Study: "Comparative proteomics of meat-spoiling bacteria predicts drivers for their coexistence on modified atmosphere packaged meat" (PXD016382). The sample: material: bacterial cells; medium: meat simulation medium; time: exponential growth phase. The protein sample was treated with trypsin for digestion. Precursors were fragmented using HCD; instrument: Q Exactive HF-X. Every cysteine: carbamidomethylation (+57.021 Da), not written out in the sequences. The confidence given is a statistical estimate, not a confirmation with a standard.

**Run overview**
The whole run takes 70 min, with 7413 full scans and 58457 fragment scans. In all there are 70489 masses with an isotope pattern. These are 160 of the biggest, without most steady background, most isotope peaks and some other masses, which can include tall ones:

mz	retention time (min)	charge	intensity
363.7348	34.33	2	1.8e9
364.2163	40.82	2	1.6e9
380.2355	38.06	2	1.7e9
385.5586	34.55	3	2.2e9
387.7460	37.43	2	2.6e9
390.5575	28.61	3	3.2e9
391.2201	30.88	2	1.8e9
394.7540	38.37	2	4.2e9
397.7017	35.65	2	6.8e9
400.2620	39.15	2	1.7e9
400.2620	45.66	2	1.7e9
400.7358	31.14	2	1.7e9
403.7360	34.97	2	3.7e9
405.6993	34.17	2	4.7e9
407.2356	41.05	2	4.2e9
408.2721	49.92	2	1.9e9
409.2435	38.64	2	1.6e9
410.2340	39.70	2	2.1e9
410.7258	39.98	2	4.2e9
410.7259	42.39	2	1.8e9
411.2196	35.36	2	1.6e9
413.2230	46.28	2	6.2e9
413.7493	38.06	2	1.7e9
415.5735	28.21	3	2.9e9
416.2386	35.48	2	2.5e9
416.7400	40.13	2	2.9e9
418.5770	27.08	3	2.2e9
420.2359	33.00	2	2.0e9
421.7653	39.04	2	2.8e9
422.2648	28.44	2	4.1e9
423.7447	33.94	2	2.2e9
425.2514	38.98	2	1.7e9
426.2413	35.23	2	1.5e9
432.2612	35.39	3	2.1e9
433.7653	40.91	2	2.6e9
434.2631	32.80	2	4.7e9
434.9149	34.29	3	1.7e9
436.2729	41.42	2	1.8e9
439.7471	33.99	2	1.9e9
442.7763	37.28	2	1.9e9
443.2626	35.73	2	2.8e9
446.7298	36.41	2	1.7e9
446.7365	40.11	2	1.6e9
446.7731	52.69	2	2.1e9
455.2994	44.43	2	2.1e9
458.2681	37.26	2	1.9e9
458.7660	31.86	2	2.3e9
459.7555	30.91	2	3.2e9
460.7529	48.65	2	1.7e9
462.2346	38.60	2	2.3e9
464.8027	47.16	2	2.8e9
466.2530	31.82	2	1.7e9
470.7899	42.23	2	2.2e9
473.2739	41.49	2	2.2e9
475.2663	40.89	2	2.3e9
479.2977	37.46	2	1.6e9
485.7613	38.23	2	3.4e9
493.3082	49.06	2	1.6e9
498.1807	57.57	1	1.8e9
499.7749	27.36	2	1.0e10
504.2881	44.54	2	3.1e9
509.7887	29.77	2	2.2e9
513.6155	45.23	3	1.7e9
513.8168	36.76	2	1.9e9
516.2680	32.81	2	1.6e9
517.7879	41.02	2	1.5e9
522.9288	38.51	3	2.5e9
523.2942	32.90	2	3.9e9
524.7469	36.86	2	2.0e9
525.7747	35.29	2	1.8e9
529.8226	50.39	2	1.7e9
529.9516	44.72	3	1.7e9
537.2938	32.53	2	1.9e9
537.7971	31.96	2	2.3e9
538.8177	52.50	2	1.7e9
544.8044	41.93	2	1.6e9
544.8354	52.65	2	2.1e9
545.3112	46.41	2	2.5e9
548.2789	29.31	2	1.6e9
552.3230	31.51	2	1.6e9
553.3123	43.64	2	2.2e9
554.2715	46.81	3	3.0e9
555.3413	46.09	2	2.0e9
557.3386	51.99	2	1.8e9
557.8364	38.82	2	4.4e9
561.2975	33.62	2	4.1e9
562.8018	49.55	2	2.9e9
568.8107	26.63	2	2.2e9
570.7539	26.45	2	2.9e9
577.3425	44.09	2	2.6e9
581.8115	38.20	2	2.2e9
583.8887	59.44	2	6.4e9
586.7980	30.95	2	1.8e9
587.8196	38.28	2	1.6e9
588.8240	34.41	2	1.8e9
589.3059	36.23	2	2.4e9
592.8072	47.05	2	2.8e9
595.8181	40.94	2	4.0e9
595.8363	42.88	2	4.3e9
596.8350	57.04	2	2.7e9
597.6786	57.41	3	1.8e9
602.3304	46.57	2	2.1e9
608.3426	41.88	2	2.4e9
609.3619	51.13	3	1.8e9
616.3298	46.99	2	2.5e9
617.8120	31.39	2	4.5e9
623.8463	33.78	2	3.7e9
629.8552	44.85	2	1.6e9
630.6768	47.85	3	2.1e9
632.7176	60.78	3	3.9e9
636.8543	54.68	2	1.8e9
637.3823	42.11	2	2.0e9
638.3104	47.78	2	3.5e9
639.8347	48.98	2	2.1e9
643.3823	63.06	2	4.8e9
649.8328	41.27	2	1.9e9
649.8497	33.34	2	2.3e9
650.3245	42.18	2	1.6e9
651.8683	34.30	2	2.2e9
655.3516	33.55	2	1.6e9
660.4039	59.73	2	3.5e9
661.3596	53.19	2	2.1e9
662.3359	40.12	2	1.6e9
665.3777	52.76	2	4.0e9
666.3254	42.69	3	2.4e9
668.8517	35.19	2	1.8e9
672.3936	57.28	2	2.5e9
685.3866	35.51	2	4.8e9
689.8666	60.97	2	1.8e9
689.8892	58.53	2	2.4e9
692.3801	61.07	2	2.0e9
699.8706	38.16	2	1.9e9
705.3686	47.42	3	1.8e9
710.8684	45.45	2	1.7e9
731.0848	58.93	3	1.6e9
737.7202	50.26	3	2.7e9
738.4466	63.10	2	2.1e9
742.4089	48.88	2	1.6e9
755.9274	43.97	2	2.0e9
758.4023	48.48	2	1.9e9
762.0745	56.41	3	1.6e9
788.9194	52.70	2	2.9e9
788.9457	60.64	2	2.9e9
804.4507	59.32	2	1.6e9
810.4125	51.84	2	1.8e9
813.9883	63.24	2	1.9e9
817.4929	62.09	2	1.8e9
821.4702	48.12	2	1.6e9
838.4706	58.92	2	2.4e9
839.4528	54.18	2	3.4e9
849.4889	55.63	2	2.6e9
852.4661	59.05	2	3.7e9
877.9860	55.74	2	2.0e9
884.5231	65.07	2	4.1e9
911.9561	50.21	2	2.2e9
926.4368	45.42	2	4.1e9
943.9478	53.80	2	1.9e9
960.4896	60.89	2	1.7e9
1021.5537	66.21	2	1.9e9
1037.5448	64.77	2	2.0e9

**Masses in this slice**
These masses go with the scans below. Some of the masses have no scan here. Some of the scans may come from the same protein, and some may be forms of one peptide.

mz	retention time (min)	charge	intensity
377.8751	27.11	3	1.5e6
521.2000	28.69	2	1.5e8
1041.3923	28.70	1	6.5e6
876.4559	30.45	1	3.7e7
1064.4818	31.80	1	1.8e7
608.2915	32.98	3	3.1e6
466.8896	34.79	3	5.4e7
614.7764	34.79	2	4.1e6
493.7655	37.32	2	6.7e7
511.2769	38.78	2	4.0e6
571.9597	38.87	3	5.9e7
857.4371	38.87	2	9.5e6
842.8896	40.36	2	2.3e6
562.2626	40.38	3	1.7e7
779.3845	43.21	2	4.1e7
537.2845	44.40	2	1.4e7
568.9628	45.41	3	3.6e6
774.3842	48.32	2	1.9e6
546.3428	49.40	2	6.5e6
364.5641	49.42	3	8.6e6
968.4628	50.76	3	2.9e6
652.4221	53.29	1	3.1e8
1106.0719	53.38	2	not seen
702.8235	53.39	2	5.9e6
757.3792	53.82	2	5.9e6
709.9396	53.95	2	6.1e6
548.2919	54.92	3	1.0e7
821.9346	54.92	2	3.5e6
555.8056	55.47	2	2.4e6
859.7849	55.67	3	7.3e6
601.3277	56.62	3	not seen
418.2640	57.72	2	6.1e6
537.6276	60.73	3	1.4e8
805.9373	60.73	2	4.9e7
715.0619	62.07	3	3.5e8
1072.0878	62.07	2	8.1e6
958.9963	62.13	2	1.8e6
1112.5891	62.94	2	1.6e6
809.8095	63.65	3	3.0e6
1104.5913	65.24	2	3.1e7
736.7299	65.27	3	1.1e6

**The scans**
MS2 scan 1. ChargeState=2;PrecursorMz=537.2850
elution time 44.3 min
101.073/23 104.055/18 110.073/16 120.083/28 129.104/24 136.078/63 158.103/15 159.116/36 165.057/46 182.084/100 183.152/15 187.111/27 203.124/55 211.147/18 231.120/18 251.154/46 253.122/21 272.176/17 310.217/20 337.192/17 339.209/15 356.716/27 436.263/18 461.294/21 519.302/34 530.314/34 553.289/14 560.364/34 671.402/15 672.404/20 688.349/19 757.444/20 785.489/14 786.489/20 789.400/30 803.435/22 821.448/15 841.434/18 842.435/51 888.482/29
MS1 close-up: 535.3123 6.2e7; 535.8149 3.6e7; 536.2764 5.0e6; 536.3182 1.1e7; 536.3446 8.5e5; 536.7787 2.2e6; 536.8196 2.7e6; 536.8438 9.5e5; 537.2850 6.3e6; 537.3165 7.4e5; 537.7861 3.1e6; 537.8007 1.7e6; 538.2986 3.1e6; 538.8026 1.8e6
Peptide: LHPLVCTAY
Posterior probability: 99%
Identified fragments: 182.08 is y1, 136.08 is imm(Y), 251.15 is b2, 560.36 is b5, 803.44 is b7-H2O, 253.12 is y2, 461.29 is b4, 310.22 is PLV internal, 110.07 is imm(H), 821.45 is b7

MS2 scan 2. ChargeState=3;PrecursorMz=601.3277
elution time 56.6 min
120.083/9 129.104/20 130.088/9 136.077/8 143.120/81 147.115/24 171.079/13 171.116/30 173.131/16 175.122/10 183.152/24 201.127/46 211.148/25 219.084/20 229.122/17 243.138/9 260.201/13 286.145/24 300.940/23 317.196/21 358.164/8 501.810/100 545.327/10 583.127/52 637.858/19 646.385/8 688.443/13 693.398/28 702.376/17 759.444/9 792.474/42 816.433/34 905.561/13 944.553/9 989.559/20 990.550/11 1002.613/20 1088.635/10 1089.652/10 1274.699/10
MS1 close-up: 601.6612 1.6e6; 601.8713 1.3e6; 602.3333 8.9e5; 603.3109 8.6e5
Peptide: AVDLEGEVTELKEELK
Posterior probability: 99%
Identified fragments: 143.12 is a2, 816.43 is y14(2+), 171.12 is b2, 147.12 is y1, 286.15 is b3, 989.56 is y8, 129.10 is y1-H2O, 637.86 is y11(2+), 702.38 is y12(2+), 260.20 is y2, 1274.70 is y11, 1088.64 is y9, 130.09 is y1-NH3, 358.16 is DLE internal, 646.39 is y5

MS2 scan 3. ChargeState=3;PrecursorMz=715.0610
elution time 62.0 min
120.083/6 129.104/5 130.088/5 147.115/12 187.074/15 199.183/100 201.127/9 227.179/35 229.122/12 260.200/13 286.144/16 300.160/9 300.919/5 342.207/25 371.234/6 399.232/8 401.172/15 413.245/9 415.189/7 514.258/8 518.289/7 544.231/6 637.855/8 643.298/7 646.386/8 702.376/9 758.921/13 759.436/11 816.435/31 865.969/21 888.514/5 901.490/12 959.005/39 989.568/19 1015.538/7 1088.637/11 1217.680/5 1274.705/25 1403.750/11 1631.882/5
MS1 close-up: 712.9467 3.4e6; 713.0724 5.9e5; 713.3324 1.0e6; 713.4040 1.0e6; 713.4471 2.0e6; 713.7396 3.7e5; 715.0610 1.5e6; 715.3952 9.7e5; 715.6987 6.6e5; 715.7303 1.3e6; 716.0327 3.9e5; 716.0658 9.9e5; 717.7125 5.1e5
Relative to scan 2, this peptide measures about 341.20 Da heavier. Recurring here: scan 2's y2, y5, y8, y9, y11, y11(2+), y12(2+) and y14(2+).
Peptide: LLDAVDLEGEVTELKEELK
Posterior probability: 99%
Identified fragments: 199.18 is a2, 959.01 is y17(2+), 227.18 is b2, 816.44 is y14(2+), 1274.71 is y11, 342.21 is b3, 865.97 is y15(2+), 989.57 is y8, 286.14 is DAV internal, 187.07 is DA internal, 401.17 is DAVD internal, 260.20 is y2, 758.92 is y13(2+), 901.49 is y16(2+), 147.12 is y1, 229.12 is LD internal, 1088.64 is y9, 1403.75 is y12, 702.38 is y12(2+), 300.16 is LDA internal, 201.13 is VT internal, 413.25 is b4, 399.23 is LDAV internal, 637.86 is y11(2+), 646.39 is y5, 415.19 is DLEG internal, 1015.54 is y18(2+), 518.29 is y4, 371.23 is y3-H2O, 129.10 is y1-H2O, 888.51 is y7, 130.09 is y1-NH3, 1217.68 is y10

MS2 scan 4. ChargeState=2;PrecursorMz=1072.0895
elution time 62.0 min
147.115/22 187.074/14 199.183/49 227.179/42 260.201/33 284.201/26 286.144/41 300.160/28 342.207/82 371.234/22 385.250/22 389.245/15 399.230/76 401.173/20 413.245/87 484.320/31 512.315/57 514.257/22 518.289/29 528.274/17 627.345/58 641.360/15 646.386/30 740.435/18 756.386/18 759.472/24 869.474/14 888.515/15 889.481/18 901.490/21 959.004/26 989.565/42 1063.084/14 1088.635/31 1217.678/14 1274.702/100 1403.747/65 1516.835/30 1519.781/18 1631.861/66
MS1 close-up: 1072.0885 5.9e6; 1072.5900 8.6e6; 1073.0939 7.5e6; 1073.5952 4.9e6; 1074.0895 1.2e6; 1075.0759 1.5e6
The same neutral mass as scan 3, in a different charge state and at about the same time. The peaks in common include scan 3's y7, y8, y9, y10, y11, y12, y16(2+) and y17(2+).
Peptide: LLDAVDLEGEVTELKEELK
Posterior probability: 99%
Identified fragments: 1274.70 is y11, 413.25 is b4, 342.21 is b3, 399.23 is LDAV internal, 1631.86 is y14, 1403.75 is y12, 627.35 is b6, 512.32 is b5, 199.18 is a2, 227.18 is b2, 989.57 is y8, 286.14 is DAV internal, 260.20 is y2, 484.32 is a5, 1088.64 is y9, 1516.84 is y13, 646.39 is y5, 518.29 is y4, 300.16 is LDA internal, 959.00 is y17(2+), 759.47 is y6, 371.23 is y3-H2O, 385.25 is a4, 147.12 is y1, 901.49 is y16(2+), 401.17 is DAVD internal, 740.44 is b7, 389.25 is y3, 888.52 is y7, 869.47 is b8, 1217.68 is y10, 187.07 is DA internal, 1063.08 is prec-H2O(2+)

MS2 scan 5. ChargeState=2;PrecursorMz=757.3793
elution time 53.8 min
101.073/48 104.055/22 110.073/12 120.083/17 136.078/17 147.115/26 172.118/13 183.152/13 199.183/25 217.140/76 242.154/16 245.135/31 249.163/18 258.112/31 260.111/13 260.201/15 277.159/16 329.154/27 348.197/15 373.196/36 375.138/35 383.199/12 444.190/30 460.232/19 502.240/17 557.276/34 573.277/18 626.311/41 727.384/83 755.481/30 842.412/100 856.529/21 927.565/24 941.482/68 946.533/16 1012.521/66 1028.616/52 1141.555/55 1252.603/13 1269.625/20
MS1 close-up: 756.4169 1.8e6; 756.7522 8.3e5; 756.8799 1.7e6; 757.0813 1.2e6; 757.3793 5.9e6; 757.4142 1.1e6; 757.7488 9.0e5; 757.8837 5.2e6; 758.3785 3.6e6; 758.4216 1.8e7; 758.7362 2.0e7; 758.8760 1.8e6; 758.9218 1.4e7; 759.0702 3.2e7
Peptide: MLQEAVDGLIDN[Ammonia-loss]GR
Posterior probability: 70%
Other candidates: something unlisted (confidence 30%)
Identified fragments: 842.41 is y8, 727.38 is y7, 217.14 is a2, 941.48 is y9, 1012.52 is y10, 1141.56 is y11, 101.07 is imm(Q), 626.31 is y12-H2O(2+), 373.20 is b3, 557.28 is y5, 258.11 is QE internal, 245.14 is b2, 444.19 is y4, 104.06 is imm(M), 1269.63 is y12, 573.28 is b5, 502.24 is b4, 242.15 is LQ internal, 1252.60 is y12-NH3

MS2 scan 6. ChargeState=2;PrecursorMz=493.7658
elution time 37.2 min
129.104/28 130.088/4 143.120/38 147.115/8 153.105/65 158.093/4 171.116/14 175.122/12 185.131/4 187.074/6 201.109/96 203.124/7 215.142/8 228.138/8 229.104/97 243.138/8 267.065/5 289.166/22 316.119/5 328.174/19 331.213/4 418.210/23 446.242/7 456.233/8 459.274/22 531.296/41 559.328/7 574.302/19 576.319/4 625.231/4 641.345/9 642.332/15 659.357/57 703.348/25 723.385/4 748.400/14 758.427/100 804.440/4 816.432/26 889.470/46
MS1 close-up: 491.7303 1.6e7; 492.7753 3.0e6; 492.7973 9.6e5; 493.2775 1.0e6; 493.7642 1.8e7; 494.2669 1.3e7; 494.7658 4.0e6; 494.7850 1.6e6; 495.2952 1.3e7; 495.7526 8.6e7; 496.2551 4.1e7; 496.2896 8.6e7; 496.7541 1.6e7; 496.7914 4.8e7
Peptide: PMVQLEGGR
Posterior probability: 99%
Identified fragments: 758.43 is y7, 229.10 is b2, 201.11 is a2, 659.36 is y6, 889.47 is y8, 531.30 is y5, 418.21 is y4, 289.17 is y3, 328.17 is b3, 642.33 is y6-NH3, 175.12 is y1, 641.35 is y6-H2O, 243.14 is LE internal, 215.14 is LE-CO internal, 456.23 is b4, 228.14 is VQ internal, 187.07 is EG internal, 158.09 is y1-NH3

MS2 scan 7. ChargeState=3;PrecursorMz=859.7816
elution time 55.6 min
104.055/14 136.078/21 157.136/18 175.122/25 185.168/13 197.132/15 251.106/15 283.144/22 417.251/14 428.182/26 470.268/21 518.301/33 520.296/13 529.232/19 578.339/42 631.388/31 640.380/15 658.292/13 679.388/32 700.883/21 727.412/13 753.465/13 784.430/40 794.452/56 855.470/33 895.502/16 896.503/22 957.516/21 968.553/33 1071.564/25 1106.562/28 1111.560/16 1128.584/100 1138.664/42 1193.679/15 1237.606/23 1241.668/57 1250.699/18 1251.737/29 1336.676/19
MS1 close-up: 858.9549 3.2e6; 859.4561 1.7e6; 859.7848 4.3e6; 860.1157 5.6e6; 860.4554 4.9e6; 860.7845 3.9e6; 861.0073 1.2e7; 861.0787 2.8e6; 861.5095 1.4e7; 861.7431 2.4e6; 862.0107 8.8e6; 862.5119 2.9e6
Peptide: D[Dehydrated]GKPVVTPSQDMVLGNYYLTLER
Posterior probability: 80%
Other candidates: something unlisted (confidence 20%)
Identified fragments: 1128.58 is y9, 1241.67 is y10, 794.45 is y6, 578.34 is b6, 518.30 is y4, 679.39 is b7, 631.39 is y5, 1106.56 is b11, 428.18 is PSQD internal, 175.12 is y1, 1071.56 is y8, 1237.61 is b12, 283.14 is b3, 957.52 is y7, 136.08 is imm(Y), 1336.68 is b13, 1111.56 is y9-NH3, 197.13 is PV internal, 104.06 is imm(M), 417.25 is y3, 658.29 is PSQDMV internal

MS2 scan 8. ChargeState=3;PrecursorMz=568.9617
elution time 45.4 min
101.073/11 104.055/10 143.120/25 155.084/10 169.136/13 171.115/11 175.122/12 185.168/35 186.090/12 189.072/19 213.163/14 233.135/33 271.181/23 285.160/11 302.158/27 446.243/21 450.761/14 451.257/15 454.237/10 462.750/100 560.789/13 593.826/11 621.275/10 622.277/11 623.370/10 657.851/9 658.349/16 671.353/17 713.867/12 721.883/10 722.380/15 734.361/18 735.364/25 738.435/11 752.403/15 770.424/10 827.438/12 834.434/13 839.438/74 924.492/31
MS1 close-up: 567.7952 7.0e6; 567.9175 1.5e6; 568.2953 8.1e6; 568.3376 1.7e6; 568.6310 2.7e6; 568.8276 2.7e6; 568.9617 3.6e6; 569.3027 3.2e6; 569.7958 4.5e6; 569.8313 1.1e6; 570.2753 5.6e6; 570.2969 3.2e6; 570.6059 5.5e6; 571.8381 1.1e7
Peptide: M[Oxidation]LQEAVDGLIDNGRR via the M+2 peak
Posterior probability: 20%
Other candidates: M[Oxidation]LQ[Deamidated]EAVDGLIDNGRR via the M+1 peak (confidence 10%); M[Oxidation]LQEAVDGLIDN[Deamidated]GRR via the M+1 peak (confidence 5%); something unlisted (confidence 65%)
Either deamidation, or the instrument picked a heavier isotope.
Identified fragments (first sequence): 233.14 is a2, 658.35 is y12(2+) isotope, 722.38 is y13(2+) isotope, 450.76 is y8(2+), 175.12 is y1, 721.88 is y13(2+), 104.06 is imm(M), 657.85 is y12(2+)

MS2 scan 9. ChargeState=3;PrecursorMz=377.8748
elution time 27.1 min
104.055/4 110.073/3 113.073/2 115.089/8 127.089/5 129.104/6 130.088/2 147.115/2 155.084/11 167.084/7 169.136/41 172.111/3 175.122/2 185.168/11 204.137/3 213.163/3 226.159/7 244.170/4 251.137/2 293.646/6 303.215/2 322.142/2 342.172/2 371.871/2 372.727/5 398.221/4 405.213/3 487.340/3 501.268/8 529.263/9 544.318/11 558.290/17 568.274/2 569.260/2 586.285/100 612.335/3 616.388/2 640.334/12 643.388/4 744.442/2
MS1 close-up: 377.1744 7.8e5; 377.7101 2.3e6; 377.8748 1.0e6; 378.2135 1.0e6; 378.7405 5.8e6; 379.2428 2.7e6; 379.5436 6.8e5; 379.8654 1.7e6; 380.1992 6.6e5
Peptide: QAGMGAEAIKR
Posterior probability: 60%
Other candidates: something unlisted (confidence 40%)
Identified fragments: 372.73 is y7(2+), 244.17 is y4(2+), 104.06 is imm(M), 172.11 is a2, 487.34 is y4, 303.22 is y2, 744.44 is y7, 175.12 is y1, 371.87 is prec-H2O(3+), 616.39 is y5

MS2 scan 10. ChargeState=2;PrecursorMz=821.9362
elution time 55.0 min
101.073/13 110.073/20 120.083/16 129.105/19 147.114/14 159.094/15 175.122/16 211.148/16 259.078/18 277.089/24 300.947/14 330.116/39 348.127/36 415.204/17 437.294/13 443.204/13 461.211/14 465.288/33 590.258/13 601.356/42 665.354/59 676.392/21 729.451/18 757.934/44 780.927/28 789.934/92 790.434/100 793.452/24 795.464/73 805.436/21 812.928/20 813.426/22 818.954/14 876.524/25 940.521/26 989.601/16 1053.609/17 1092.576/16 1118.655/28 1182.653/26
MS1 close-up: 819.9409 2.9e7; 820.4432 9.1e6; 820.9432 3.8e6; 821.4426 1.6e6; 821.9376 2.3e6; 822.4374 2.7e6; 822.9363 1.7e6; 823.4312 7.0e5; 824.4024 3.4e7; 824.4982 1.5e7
Peptide: EM[Oxidation]AIELFKPFVM[Oxidation]R
Posterior probability: 99%
Identified fragments: 790.43 is prec-CH4SO(2+) isotope, 789.93 is prec-CH4SO(2+), 665.35 is y5, 601.36 is y5-CH4SO, 330.12 is b3-H2O, 348.13 is b3, 1118.66 is y9-CH4SO, 1182.65 is y9, 940.52 is y7, 876.52 is y7-CH4SO, 793.45 is y6, 277.09 is b2, 813.43 is prec-NH3(2+), 812.93 is prec-H2O(2+), 259.08 is b2-H2O, 729.45 is y6-CH4SO, 1053.61 is y8, 175.12 is y1, 989.60 is y8-CH4SO, 120.08 is imm(F), 461.21 is b4, 443.20 is b4-H2O, 590.26 is b5

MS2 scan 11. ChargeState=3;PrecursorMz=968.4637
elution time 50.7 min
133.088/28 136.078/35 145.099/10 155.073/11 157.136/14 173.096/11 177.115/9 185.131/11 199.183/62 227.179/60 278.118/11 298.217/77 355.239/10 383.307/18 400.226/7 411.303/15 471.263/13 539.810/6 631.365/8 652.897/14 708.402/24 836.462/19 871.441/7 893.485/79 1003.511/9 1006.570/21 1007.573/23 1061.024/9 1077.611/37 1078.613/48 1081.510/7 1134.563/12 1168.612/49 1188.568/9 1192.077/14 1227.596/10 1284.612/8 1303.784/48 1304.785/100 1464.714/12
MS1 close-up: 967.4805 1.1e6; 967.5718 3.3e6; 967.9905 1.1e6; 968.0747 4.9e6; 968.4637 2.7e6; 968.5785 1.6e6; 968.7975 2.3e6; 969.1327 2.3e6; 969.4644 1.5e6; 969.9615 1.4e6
Peptide: TAYNADFDGDQMAVHVPLSPEAQAEAR
Posterior probability: 60%
Other candidates: something unlisted (confidence 40%)
Identified fragments: 1168.61 is y11, 136.08 is imm(Y), 1192.08 is y22(2+), 1134.56 is y21(2+), 173.10 is b2, 145.10 is a2, 1227.60 is y23(2+), 1003.51 is y19(2+), 1061.02 is y20(2+), 1284.61 is y24(2+), 871.44 is y8

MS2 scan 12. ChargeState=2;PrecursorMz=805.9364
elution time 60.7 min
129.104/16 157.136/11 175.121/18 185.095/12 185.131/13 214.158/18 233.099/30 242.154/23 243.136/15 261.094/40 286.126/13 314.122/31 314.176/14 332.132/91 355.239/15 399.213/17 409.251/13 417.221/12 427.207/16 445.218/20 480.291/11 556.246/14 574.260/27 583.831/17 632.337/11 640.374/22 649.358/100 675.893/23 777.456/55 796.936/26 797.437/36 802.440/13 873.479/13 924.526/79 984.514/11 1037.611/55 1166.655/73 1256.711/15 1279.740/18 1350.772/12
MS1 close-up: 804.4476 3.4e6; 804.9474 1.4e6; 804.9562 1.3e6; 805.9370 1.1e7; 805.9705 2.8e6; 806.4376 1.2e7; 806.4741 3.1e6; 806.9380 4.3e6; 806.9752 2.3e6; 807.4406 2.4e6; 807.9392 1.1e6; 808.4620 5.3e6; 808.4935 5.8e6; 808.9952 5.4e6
Peptide: EMAIELFKPFVMR
Posterior probability: 99%
Identified fragments: 649.36 is y5, 332.13 is b3, 924.53 is y7, 1166.66 is y9, 777.46 is y6, 1037.61 is y8, 261.09 is b2, 797.44 is prec-H2O(2+) isotope, 314.12 is b3-H2O, 233.10 is a2, 574.26 is b5, 796.94 is prec-H2O(2+), 675.89 is y11(2+), 640.37 is y10(2+), 445.22 is b4, 175.12 is y1, 1279.74 is y10, 583.83 is y9(2+), 427.21 is b4-H2O, 243.14 is IE internal, 314.18 is AIE internal, 556.25 is b5-H2O, 185.13 is AI internal, 1350.77 is y11, 417.22 is a4, 632.34 is y5-NH3, 157.14 is AI-CO internal

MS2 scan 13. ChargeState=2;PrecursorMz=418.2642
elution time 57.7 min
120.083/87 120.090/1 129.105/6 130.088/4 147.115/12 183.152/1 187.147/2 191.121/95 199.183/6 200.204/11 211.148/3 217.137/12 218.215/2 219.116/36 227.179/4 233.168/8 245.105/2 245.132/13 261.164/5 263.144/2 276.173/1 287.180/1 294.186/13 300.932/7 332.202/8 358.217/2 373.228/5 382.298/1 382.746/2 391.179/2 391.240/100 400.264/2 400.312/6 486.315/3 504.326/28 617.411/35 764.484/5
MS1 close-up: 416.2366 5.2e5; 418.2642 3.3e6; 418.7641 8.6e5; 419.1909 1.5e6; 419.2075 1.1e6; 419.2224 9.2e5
Peptide: AFLLPFK
Posterior probability: 99%
Identified fragments: 391.24 is y3, 191.12 is a2, 120.08 is imm(F), 219.12 is b2, 617.41 is y5, 504.33 is y4, 294.19 is y2, 245.13 is PF internal, 147.12 is y1, 217.14 is PF-CO internal, 233.17 is FL-CO internal, 332.20 is b3, 199.18 is LL-CO internal, 129.11 is y1-H2O, 764.48 is y6, 261.16 is FL internal, 373.23 is y3-H2O, 227.18 is LL internal, 130.09 is y1-NH3, 211.15 is LP internal, 486.32 is y4-H2O, 358.22 is LPF internal, 382.75 is y6(2+), 183.15 is LP-CO internal, 276.17 is y2-H2O

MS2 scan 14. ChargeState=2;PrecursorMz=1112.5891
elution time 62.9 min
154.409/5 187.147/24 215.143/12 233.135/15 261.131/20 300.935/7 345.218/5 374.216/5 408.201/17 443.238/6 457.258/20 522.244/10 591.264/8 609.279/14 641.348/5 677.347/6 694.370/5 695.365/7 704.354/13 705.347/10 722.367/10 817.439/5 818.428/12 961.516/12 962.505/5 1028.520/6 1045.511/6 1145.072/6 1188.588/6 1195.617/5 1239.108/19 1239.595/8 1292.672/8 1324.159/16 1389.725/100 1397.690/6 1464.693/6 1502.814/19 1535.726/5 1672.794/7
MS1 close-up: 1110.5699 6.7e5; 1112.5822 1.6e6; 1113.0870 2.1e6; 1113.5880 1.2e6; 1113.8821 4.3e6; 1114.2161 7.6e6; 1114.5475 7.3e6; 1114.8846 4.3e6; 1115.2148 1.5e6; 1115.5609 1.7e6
Peptide: M[Oxidation]IFNSILPPSFPYLNEPTK
Posterior probability: 99%
Identified fragments: 1389.73 is y12, 261.13 is b2, 1502.81 is y13, 408.20 is b3, 233.14 is a2, 609.28 is b5, 704.35 is b6-H2O, 961.52 is y8, 818.43 is b7-NH3, 522.24 is b4, 722.37 is b6, 591.26 is b5-H2O, 1292.67 is y11, 695.37 is y12(2+), 374.22 is PYL internal, 1195.62 is y10, 345.22 is y3, 817.44 is b7-H2O, 694.37 is a6

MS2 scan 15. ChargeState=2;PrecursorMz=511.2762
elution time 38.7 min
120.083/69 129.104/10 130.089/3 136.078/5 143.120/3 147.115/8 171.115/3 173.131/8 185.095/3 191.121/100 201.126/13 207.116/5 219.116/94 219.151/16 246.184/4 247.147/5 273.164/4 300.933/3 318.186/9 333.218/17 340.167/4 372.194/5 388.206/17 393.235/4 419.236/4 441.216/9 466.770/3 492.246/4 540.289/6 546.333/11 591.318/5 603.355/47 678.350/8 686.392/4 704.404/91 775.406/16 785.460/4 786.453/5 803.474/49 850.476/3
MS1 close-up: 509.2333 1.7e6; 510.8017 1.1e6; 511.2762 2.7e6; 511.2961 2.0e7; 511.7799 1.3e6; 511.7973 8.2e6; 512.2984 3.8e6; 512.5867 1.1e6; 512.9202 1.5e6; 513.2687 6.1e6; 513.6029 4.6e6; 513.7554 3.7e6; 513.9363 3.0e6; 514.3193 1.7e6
Peptide: VFPSVTSER
Posterior probability: 99%
Identified fragments: 120.08 is imm(F), 388.21 is y7(2+), 775.41 is y7, 219.15 is a2, 678.35 is y6, 247.15 is b2, 591.32 is y5, 492.25 is y4
Probable co-eluting peptide: AFVTGGGVSVK/2 at m/z 511.30, with 147.12 is y1, 219.12 is b2, 246.18 is y2, 318.19 is b3, 333.22 is y3, 419.24 is b4, 546.33 is y6, 603.36 is y7, 704.40 is y8, 803.47 is y9

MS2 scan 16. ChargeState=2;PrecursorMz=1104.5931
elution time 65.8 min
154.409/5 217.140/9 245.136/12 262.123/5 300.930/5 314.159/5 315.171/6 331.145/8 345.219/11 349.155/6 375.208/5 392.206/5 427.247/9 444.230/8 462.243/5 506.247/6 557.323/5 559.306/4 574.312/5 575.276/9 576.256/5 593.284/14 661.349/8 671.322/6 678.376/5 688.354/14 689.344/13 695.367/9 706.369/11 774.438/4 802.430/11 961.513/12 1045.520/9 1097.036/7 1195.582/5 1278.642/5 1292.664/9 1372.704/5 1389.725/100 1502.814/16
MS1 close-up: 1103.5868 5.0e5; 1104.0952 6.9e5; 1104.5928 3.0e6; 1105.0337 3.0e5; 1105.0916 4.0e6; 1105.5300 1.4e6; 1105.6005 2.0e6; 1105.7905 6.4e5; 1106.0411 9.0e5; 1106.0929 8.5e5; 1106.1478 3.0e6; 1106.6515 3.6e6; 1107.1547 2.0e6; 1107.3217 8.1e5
Relative to scan 14, the neutral mass is about 15.99 Da lighter. Shared peaks include scan 14's y3, y8, y11, y12, y12(2+) and y13. Moved by the same mass: scan 14's b2 to 245.14, b3 to 392.21, b4 to 506.25, b5 to 593.28, b6 to 706.37.
Peptide: MIFNSILPPSFPYLNEPTK
Posterior probability: 99%
Identified fragments: 1389.73 is y12, 1502.81 is y13, 593.28 is b5, 688.35 is b6-H2O, 689.34 is b6-NH3, 245.14 is b2, 961.51 is y8, 706.37 is b6, 802.43 is b7-NH3, 345.22 is y3, 1292.66 is y11, 695.37 is y12(2+), 575.28 is b5-H2O, 217.14 is a2, 331.15 is FNS-H2O internal, 349.16 is FNS internal, 506.25 is b4, 315.17 is NSI internal, 576.26 is b5-NH3, 375.21 is IFN internal, 678.38 is a6, 262.12 is FN internal, 392.21 is b3, 462.24 is IFNS internal, 1372.70 is y12-NH3

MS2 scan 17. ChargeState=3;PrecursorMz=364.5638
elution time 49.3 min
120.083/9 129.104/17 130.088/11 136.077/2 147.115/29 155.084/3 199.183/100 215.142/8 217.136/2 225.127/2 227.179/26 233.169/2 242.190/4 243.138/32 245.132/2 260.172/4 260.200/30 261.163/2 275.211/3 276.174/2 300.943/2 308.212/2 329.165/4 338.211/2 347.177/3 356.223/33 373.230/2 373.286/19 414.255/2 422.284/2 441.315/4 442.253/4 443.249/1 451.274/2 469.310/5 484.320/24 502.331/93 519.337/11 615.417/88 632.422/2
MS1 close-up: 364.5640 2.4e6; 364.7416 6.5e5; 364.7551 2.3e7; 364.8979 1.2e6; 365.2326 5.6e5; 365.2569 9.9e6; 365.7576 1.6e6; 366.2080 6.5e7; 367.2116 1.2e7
Peptide: QAFLLPFKK
Posterior probability: 90%
Identified fragments: 147.12 is y1, 129.10 is y1-H2O, 130.09 is y1-NH3, 519.34 is y4, 120.08 is imm(F), 442.25 is b4-H2O, 329.17 is b3-H2O, 260.17 is y4(2+), 275.21 is y2, 347.18 is b3, 632.42 is y5, 422.28 is y3

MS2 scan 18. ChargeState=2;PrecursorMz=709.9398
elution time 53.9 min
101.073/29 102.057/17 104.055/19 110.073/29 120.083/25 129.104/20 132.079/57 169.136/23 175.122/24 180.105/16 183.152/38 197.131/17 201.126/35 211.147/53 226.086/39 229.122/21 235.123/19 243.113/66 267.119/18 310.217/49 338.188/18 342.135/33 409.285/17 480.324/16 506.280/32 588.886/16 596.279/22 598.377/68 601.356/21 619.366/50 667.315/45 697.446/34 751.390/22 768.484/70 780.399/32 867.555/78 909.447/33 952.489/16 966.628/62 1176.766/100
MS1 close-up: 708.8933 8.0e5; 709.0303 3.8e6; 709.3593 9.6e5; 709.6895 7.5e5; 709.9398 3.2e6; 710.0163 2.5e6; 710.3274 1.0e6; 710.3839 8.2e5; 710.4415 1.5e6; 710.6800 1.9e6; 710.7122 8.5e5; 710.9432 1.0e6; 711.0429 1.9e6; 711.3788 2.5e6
Peptide: NQPIVVAVPVNLR
Posterior probability: 99%
Identified fragments: 1176.77 is y11, 867.56 is y8, 768.48 is y7, 598.38 is y5, 243.11 is b2, 966.63 is y9, 310.22 is PIV internal, 226.09 is b2-NH3, 697.45 is y6, 101.07 is imm(Q), 175.12 is y1, 409.29 is PIVV internal, 480.32 is PIVVA internal, 588.89 is y11(2+)

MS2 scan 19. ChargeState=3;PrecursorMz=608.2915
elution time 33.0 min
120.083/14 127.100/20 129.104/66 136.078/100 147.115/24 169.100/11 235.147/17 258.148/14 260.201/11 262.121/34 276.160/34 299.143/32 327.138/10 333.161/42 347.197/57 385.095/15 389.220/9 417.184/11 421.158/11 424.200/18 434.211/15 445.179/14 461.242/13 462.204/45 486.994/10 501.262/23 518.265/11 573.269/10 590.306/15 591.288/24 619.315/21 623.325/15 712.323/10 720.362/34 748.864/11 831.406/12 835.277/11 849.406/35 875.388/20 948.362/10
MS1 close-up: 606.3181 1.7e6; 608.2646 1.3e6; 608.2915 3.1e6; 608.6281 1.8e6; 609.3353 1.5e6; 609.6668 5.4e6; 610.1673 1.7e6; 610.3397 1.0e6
Peptide: YYKPCYVETTENQK
Posterior probability: 99%
Identified fragments: 136.08 is imm(Y), 129.10 is y1-H2O, 849.41 is y7, 720.36 is y6, 299.14 is a2, 147.12 is y1, 619.32 is y5, 875.39 is b6, 258.15 is y2-NH3, 748.86 is y12(2+), 518.27 is y4, 421.16 is PCY internal, 712.32 is b5, 327.14 is b2, 389.22 is y3

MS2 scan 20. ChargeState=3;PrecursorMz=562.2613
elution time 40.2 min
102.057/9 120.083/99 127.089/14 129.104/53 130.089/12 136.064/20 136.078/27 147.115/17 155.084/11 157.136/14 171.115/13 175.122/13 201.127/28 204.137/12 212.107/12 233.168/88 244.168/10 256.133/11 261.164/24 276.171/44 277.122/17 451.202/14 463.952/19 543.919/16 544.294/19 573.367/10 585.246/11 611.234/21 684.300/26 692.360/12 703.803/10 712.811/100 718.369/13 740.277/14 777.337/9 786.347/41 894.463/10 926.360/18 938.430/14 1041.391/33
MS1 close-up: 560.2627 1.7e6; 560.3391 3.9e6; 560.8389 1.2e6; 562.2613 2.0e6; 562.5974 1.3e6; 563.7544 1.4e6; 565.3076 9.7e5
Peptide: IFGPTKDWECSCGK
Posterior probability: 99%
Identified fragments: 712.81 is y12(2+), 120.08 is imm(F), 233.17 is a2, 129.10 is y1-H2O, 786.35 is y13(2+), 1041.39 is y8, 684.30 is y11(2+), 261.16 is b2, 611.23 is y5, 926.36 is y7, 147.12 is y1, 451.20 is y4, 740.28 is y6, 127.09 is GP-CO internal, 130.09 is y1-NH3, 204.14 is y2, 256.13 is GPT internal, 585.25 is y9(2+), 155.08 is GP internal, 703.80 is y12-H2O(2+), 102.06 is imm(E), 777.34 is y13-H2O(2+)

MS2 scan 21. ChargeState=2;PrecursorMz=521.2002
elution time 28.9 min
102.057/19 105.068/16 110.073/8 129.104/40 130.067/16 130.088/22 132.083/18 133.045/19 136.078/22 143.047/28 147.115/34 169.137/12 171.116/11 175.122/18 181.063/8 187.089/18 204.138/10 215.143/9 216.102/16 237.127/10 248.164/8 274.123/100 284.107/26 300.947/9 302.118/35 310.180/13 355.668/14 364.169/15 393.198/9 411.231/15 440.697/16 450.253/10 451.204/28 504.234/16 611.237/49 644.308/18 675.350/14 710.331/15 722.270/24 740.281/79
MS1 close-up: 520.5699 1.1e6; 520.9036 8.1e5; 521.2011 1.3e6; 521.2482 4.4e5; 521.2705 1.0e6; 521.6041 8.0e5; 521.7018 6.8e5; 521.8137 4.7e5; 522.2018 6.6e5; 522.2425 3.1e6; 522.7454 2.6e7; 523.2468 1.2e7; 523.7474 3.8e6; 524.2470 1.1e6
Relative to scan 20, the neutral mass is about 643.38 Da lighter. Recurring here: scan 20's y1, y2, y4, y5 and y6.
Peptide: DWECSCGK
Posterior probability: 99%
Identified fragments: 274.12 is a2, 740.28 is y6, 611.24 is y5, 129.10 is y1-H2O, 302.12 is b2, 147.12 is y1, 451.20 is y4, 284.11 is b2-H2O, 722.27 is y6-H2O, 130.09 is y1-NH3, 133.05 is imm(C(cam)), 102.06 is imm(E), 364.17 is y3, 204.14 is y2

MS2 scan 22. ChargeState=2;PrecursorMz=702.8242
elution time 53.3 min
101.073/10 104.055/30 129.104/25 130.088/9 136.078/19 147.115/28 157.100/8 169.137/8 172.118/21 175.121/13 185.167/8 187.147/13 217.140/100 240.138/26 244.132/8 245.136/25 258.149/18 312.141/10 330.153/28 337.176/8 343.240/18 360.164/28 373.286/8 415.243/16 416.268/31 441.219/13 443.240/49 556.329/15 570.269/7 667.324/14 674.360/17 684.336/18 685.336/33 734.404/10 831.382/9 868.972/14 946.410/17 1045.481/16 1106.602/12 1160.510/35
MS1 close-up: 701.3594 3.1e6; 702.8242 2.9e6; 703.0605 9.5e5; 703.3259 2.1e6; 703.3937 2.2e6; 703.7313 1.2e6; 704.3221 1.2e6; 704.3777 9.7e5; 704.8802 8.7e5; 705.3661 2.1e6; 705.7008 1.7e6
Peptide: MLDVN[Deamidated]NFEYMK
Posterior probability: 98%
Identified fragments: 217.14 is a2, 1160.51 is y9, 104.06 is imm(M), 147.12 is y1, 360.16 is b3, 129.10 is y1-H2O, 245.14 is b2, 136.08 is imm(Y), 946.41 is y7, 1045.48 is y8, 441.22 is y3, 831.38 is y6, 130.09 is y1-NH3, 570.27 is y4

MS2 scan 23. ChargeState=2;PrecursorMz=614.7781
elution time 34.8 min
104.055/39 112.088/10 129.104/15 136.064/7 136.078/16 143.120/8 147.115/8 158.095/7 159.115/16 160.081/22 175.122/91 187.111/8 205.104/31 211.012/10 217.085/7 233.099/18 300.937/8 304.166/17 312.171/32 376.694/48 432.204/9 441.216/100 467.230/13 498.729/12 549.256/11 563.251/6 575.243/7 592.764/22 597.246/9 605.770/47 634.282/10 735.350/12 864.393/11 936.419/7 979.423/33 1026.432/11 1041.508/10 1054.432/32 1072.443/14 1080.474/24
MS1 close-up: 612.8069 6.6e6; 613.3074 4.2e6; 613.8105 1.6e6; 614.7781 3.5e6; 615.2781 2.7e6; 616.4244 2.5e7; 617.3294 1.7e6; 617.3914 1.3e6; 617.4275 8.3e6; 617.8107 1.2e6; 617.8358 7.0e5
Peptide: MTDEERYER
Posterior probability: 99%
Identified fragments: 441.22 is y6(2+), 175.12 is y1, 376.69 is y5(2+), 605.77 is prec-H2O(2+), 104.06 is imm(M), 979.42 is y7-NH3, 1054.43 is b8, 312.17 is y4(2+), 205.10 is a2, 1080.47 is y8-NH3, 233.10 is b2, 304.17 is y2, 136.08 is imm(Y), 467.23 is y3, 498.73 is y7(2+), 735.35 is y5-NH3, 864.39 is y6-NH3, 1026.43 is a8, 549.26 is y8(2+), 112.09 is imm(R-NH3), 158.10 is y1-NH3, 217.09 is TD internal

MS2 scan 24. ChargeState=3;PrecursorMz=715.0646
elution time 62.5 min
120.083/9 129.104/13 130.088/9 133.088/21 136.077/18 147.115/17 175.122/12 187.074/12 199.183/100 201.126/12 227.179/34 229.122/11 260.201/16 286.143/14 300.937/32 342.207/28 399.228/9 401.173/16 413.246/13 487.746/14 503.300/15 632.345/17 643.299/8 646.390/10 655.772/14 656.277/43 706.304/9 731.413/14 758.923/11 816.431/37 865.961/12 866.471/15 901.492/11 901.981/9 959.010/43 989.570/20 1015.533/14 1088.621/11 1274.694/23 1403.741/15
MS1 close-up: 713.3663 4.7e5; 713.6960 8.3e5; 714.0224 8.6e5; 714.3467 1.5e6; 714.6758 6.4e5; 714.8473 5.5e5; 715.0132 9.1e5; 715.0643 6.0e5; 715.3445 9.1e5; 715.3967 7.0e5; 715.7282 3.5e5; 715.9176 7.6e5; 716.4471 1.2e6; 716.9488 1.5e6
Same neutral mass as scan 4, in a different charge state and at about the same time. The peaks in common include that scan's y2, y5, y8, y9, y11, y12, y16(2+) and y17(2+).
Peptide: LLDAVDLEGEVTELKEELK
Posterior probability: 99%
Identified fragments: 199.18 is a2, 959.01 is y17(2+), 816.43 is y14(2+), 227.18 is b2, 342.21 is b3, 1274.69 is y11, 989.57 is y8, 147.12 is y1, 260.20 is y2, 401.17 is DAVD internal, 1403.74 is y12, 1015.53 is y18(2+), 286.14 is DAV internal, 129.10 is y1-H2O, 413.25 is b4, 865.96 is y15(2+), 187.07 is DA internal, 201.13 is VT internal, 1088.62 is y9, 229.12 is LD internal, 758.92 is y13(2+), 901.49 is y16(2+), 646.39 is y5, 399.23 is LDAV internal, 130.09 is y1-NH3

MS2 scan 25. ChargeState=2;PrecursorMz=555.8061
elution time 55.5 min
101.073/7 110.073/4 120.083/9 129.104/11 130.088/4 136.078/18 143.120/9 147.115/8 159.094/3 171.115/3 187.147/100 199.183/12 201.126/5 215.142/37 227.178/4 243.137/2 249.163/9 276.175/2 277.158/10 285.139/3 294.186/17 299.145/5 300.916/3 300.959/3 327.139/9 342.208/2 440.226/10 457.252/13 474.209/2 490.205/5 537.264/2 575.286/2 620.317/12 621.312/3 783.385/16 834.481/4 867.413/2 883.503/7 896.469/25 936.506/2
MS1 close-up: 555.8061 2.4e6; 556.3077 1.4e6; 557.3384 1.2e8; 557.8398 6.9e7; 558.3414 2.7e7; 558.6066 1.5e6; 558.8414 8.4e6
Peptide: TLLYYYFK
Posterior probability: 99%
Identified fragments: 187.15 is a2, 215.14 is b2, 896.47 is y6, 136.08 is imm(Y), 294.19 is y2, 783.39 is y5, 457.25 is y3, 199.18 is LL-CO internal, 620.32 is y4, 129.10 is y1-H2O, 440.23 is y3-NH3, 277.16 is y2-NH3, 327.14 is YY internal, 120.08 is imm(F), 147.12 is y1, 490.21 is YYY internal, 299.15 is YY-CO internal, 227.18 is LL internal, 130.09 is y1-NH3, 276.18 is y2-H2O, 474.21 is YYF internal

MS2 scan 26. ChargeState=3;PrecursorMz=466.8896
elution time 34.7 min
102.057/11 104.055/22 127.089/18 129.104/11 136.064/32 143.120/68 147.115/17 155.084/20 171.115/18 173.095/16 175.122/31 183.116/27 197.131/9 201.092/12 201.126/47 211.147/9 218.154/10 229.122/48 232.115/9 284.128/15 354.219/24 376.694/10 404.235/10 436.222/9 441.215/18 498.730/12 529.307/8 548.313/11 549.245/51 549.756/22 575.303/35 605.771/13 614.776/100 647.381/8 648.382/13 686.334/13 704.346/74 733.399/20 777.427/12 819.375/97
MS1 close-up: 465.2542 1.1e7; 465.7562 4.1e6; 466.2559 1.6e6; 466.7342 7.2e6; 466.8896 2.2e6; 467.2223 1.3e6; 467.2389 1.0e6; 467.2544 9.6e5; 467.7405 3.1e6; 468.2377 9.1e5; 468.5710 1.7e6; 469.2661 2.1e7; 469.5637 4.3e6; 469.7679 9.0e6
Against scan 23, the neutral mass is about 170.11 Da heavier. The two peak together, so the shorter may have broken off the longer in the ion source. Recurring here: scan 23's y1, y5(2+), y6(2+) and y7(2+).
Peptide: GLMTDEERYER
Posterior probability: 99%
Identified fragments: 614.78 is y9(2+), 143.12 is a2, 175.12 is y1, 104.06 is imm(M), 441.22 is y6(2+), 171.12 is b2, 605.77 is y9-H2O(2+), 498.73 is y7(2+), 102.06 is imm(E), 376.69 is y5(2+)
Probable co-eluting peptide: LDEGNWAK/2 at m/z 466.73, with 147.12 is y1, 218.15 is y2, 229.12 is b2, 404.24 is y3, 575.30 is y5, 704.35 is y6, 819.38 is y7

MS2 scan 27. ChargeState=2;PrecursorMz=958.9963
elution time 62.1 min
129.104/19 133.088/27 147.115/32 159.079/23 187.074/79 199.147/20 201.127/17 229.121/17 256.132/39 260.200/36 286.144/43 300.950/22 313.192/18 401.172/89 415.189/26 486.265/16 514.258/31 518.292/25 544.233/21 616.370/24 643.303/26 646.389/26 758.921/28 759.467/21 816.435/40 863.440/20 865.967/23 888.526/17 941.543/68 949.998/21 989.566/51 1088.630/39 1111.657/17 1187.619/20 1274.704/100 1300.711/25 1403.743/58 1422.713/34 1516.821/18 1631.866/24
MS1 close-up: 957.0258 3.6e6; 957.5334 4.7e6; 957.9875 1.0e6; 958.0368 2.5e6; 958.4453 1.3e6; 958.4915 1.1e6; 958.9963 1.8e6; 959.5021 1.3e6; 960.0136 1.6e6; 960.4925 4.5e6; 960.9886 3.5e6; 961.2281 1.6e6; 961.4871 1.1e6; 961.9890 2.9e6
Relative to scan 2, the neutral mass is about 115.02 Da heavier. Shared peaks include scan 2's y1, y2, y5, y8, y9, y11 and y14(2+). Moved by the same mass: scan 2's b3 to 401.17 (b4 here).
Peptide: DAVDLEGEVTELKEELK
Posterior probability: 90%
Identified fragments: 1274.70 is y11, 401.17 is b4, 187.07 is b2, 1403.74 is y12, 989.57 is y8, 286.14 is b3, 816.44 is y14(2+), 1088.63 is y9, 260.20 is y2, 147.12 is y1, 514.26 is b5, 758.92 is y13(2+), 643.30 is b6, 415.19 is DLEG internal, 646.39 is y5, 518.29 is y4, 1631.87 is y14, 159.08 is a2, 865.97 is y15(2+), 950.00 is prec-H2O(2+), 759.47 is y6, 129.10 is y1-H2O, 1516.82 is y13, 201.13 is VT internal, 229.12 is DL internal, 486.27 is a5

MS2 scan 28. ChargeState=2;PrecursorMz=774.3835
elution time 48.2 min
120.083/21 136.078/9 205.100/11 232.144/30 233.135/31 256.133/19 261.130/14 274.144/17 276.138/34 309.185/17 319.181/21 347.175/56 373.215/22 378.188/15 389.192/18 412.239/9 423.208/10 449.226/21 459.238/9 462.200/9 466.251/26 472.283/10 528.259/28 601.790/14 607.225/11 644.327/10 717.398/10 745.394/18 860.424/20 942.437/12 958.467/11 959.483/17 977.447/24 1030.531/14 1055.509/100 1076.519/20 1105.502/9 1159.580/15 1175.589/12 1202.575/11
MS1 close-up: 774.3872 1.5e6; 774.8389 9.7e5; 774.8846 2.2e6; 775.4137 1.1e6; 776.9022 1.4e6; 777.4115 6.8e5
Peptide: M[Oxidation]LQEAVDGLIDN[Deamidated]GR
Posterior probability: 99%
Identified fragments: 347.18 is y3, 233.14 is a2, 232.14 is y2, 860.42 is y8, 389.19 is b3, 745.39 is y7, 959.48 is y9, 1159.58 is y11, 261.13 is b2, 1030.53 is y10, 644.33 is y12(2+), 462.20 is y4

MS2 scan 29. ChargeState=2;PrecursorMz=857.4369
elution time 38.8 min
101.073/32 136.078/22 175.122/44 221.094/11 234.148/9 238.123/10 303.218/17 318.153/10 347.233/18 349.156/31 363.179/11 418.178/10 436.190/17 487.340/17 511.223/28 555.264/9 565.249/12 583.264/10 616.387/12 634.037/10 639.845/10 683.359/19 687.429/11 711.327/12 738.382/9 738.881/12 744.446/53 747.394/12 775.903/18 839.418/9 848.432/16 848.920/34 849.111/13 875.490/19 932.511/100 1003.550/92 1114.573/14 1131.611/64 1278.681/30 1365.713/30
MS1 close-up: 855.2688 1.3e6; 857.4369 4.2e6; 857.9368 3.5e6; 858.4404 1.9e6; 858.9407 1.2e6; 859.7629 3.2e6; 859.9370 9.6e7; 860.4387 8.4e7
Peptide: YGQSFQAGMGAEAIKR
Posterior probability: 99%
Identified fragments: 932.51 is y9, 1003.55 is y10, 1131.61 is y11, 744.45 is y7, 175.12 is y1, 848.92 is prec-NH3(2+), 101.07 is imm(Q), 349.16 is b3, 1365.71 is y13, 1278.68 is y12, 136.08 is imm(Y), 875.49 is y8, 683.36 is y13(2+), 775.90 is y15(2+), 303.22 is y2, 487.34 is y4, 436.19 is b4, 848.43 is prec-H2O(2+), 738.88 is y14-NH3(2+), 711.33 is b6, 565.25 is b5-H2O, 747.39 is y14(2+), 616.39 is y5, 221.09 is b2, 687.43 is y6, 583.26 is b5, 639.85 is y12(2+), 418.18 is b4-H2O, 738.38 is y14-H2O(2+), 555.26 is a5

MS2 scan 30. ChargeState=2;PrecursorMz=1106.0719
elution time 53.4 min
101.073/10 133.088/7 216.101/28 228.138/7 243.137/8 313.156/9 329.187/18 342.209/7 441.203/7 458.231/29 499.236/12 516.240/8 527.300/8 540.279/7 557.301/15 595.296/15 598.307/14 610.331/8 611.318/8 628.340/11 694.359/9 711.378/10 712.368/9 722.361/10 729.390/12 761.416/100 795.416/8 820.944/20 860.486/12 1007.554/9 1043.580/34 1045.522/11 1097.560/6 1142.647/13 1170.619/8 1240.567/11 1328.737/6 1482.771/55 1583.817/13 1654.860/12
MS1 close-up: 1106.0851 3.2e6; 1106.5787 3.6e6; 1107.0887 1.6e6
Peptide: TNLEVATPSQYFVPTTTDVK
Posterior probability: 90%
Identified fragments: 761.42 is y7, 1482.77 is y13, 458.23 is b4, 216.10 is b2, 329.19 is b3, 557.30 is b5, 1583.82 is y14, 729.39 is b7, 1654.86 is y15, 860.49 is y8, 628.34 is b6, 722.36 is PSQYFV internal, 101.07 is imm(Q), 711.38 is b7-H2O, 712.37 is b7-NH3, 313.16 is PSQ internal, 1007.55 is y9, 516.24 is PTTTD internal, 611.32 is b6-NH3, 1170.62 is y10, 610.33 is b6-H2O, 243.14 is LE internal, 441.20 is b4-NH3, 540.28 is b5-NH3, 228.14 is NL internal, 342.21 is LEV internal, 1097.56 is prec-NH3(2+)

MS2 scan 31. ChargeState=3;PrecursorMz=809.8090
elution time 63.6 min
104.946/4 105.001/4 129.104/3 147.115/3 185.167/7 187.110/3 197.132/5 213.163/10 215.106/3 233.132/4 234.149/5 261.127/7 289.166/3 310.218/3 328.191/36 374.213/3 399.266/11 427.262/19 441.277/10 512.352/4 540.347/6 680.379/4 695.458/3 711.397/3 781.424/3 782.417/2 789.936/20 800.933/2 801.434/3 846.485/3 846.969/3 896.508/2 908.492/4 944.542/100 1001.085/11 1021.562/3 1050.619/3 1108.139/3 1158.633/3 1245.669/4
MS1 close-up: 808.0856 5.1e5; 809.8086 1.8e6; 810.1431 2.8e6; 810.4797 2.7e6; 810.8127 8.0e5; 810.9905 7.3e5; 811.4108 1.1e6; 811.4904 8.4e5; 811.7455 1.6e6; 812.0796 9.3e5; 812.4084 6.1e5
Peptide: VLDVLPVIPPEIRPMVQLEGGR
Posterior probability: 90%
Identified fragments: 944.54 is y17(2+), 328.19 is b3, 789.94 is y14(2+), 427.26 is b4, 1001.09 is y18(2+), 399.27 is a4, 441.28 is LDVL internal, 213.16 is b2, 185.17 is a2, 540.35 is b5, 197.13 is PV internal, 512.35 is a5, 1108.14 is y20(2+), 846.49 is y15(2+), 310.22 is VLP internal, 781.42 is y14-NH3(2+), 187.11 is DV-CO internal, 289.17 is y3, 215.11 is DV internal, 1050.62 is y19(2+)

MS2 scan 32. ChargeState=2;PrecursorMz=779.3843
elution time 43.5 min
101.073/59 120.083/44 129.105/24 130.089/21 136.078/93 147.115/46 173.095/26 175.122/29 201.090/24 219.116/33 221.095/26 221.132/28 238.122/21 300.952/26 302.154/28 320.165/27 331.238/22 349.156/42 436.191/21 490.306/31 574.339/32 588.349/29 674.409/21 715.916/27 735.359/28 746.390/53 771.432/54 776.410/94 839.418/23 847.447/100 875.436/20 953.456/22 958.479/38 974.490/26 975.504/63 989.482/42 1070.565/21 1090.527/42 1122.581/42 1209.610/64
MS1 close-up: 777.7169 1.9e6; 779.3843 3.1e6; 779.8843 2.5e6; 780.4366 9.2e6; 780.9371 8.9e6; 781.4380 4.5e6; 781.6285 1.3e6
Against scan 29, the neutral mass is about 156.11 Da lighter. The peaks in common include that scan's b2, b3 and b4. Shifted by that mass: scan 29's y2 to 147.12 (y1 here), y4 to 331.24 (y3 here), y7 to 588.35 (y6 here), y9 to 776.41 (y8 here), y10 to 847.45 (y9 here).
Peptide: YGQSFQAGMGAEAIK
Posterior probability: 99%
Identified fragments: 847.45 is y9, 776.41 is y8, 136.08 is imm(Y), 1209.61 is y12, 975.50 is y10, 101.07 is imm(Q), 147.12 is y1, 120.08 is imm(F), 349.16 is b3, 1122.58 is y11, 958.48 is y10-NH3, 588.35 is y6, 173.10 is AE-CO internal, 221.10 is b2, 129.11 is y1-H2O, 201.09 is AE internal, 331.24 is y3, 130.09 is y1-NH3, 436.19 is b4

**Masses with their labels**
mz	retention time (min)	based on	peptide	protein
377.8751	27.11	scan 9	QAGMGAEAIKR (uncertain)	rpoC, if the peptide is right
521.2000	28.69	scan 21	DWECSCGK	rpoC
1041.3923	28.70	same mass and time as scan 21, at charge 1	DWECSCGK	rpoC
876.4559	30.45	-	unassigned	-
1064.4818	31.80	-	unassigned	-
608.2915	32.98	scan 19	YYKPCYVETTENQK	Alcohol acetyltransferase (A0A1D2K1Z8)
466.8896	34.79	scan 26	GLMTDEERYER	rpoC
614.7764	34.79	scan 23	MTDEERYER	rpoC
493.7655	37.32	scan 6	PMVQLEGGR	rpoC
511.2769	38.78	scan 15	VFPSVTSER	Alcohol acetyltransferase (A0A1D2K1Z8)
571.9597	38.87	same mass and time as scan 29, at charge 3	YGQSFQAGMGAEAIKR	rpoC
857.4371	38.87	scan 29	YGQSFQAGMGAEAIKR	rpoC
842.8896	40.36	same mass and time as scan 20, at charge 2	IFGPTKDWECSCGK	rpoC
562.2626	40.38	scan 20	IFGPTKDWECSCGK	rpoC
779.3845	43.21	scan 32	YGQSFQAGMGAEAIK	rpoC
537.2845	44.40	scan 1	LHPLVCTAY	rpoC
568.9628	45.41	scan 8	M[Oxidation]LQEAVDGLIDNGRR via the M+2 peak (only a guess)	rpoC, if the peptide is right
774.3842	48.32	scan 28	M[Oxidation]LQEAVDGLIDN[Deamidated]GR	rpoC
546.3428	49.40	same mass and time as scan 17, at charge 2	QAFLLPFKK	rpoC
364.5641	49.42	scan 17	QAFLLPFKK	rpoC
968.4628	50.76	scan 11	TAYNADFDGDQMAVHVPLSPEAQAEAR (uncertain)	rpoC, if the peptide is right
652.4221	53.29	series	probably an ethoxylated polymer, one of a series with steps of C2H4O	-
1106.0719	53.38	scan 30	TNLEVATPSQYFVPTTTDVK	rpoC
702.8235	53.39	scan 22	MLDVN[Deamidated]NFEYMK	rpoC
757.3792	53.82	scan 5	MLQEAVDGLIDN[Ammonia-loss]GR (uncertain)	rpoC, if the peptide is right
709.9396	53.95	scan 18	NQPIVVAVPVNLR	Alcohol acetyltransferase (A0A1D2K1Z8)
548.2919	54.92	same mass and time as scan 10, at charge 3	EM[Oxidation]AIELFKPFVM[Oxidation]R	rpoC
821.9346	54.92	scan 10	EM[Oxidation]AIELFKPFVM[Oxidation]R	rpoC
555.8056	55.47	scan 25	TLLYYYFK	Alcohol acetyltransferase (A0A1D2K1Z8)
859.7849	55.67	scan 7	D[Dehydrated]GKPVVTPSQDMVLGNYYLTLER (uncertain)	rpoC, if the peptide is right
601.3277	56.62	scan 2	AVDLEGEVTELKEELK	rpoC
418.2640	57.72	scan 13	AFLLPFK	rpoC
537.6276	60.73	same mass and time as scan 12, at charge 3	EMAIELFKPFVMR	rpoC
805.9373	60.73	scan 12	EMAIELFKPFVMR	rpoC
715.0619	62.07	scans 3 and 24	LLDAVDLEGEVTELKEELK	rpoC
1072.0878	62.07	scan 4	LLDAVDLEGEVTELKEELK	rpoC
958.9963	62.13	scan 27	DAVDLEGEVTELKEELK	rpoC
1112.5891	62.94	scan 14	M[Oxidation]IFNSILPPSFPYLNEPTK	rpoC
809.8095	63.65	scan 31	VLDVLPVIPPEIRPMVQLEGGR	rpoC
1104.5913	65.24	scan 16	MIFNSILPPSFPYLNEPTK	rpoC
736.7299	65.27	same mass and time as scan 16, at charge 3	MIFNSILPPSFPYLNEPTK	rpoC

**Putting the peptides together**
- Scans 1, 2, 3, 4, 6, 10, 12, 13, 14, 16, 17, 20, 21, 22, 23, 24, 26, 27, 28, 29, 30, 31 and 32: 19 peptides of DNA-directed RNA polymerase subunit beta' (rpoC, P77839). These scans cover residues 1-11, 51-64, 162-196, 227-248, 287-300, 360-372, 438-446, 565-603, 609-617 and 690-700 of its 1053 residues. Scans 5, 7, 8, 9 and 11 may belong here too.
- Scans 15, 18, 19 and 25: 4 peptides of Alcohol acetyltransferase (CNY62_03510, A0A1D2K1Z8). These scans cover residues 13-21, 127-134, 165-178 and 238-250 of its 424 residues.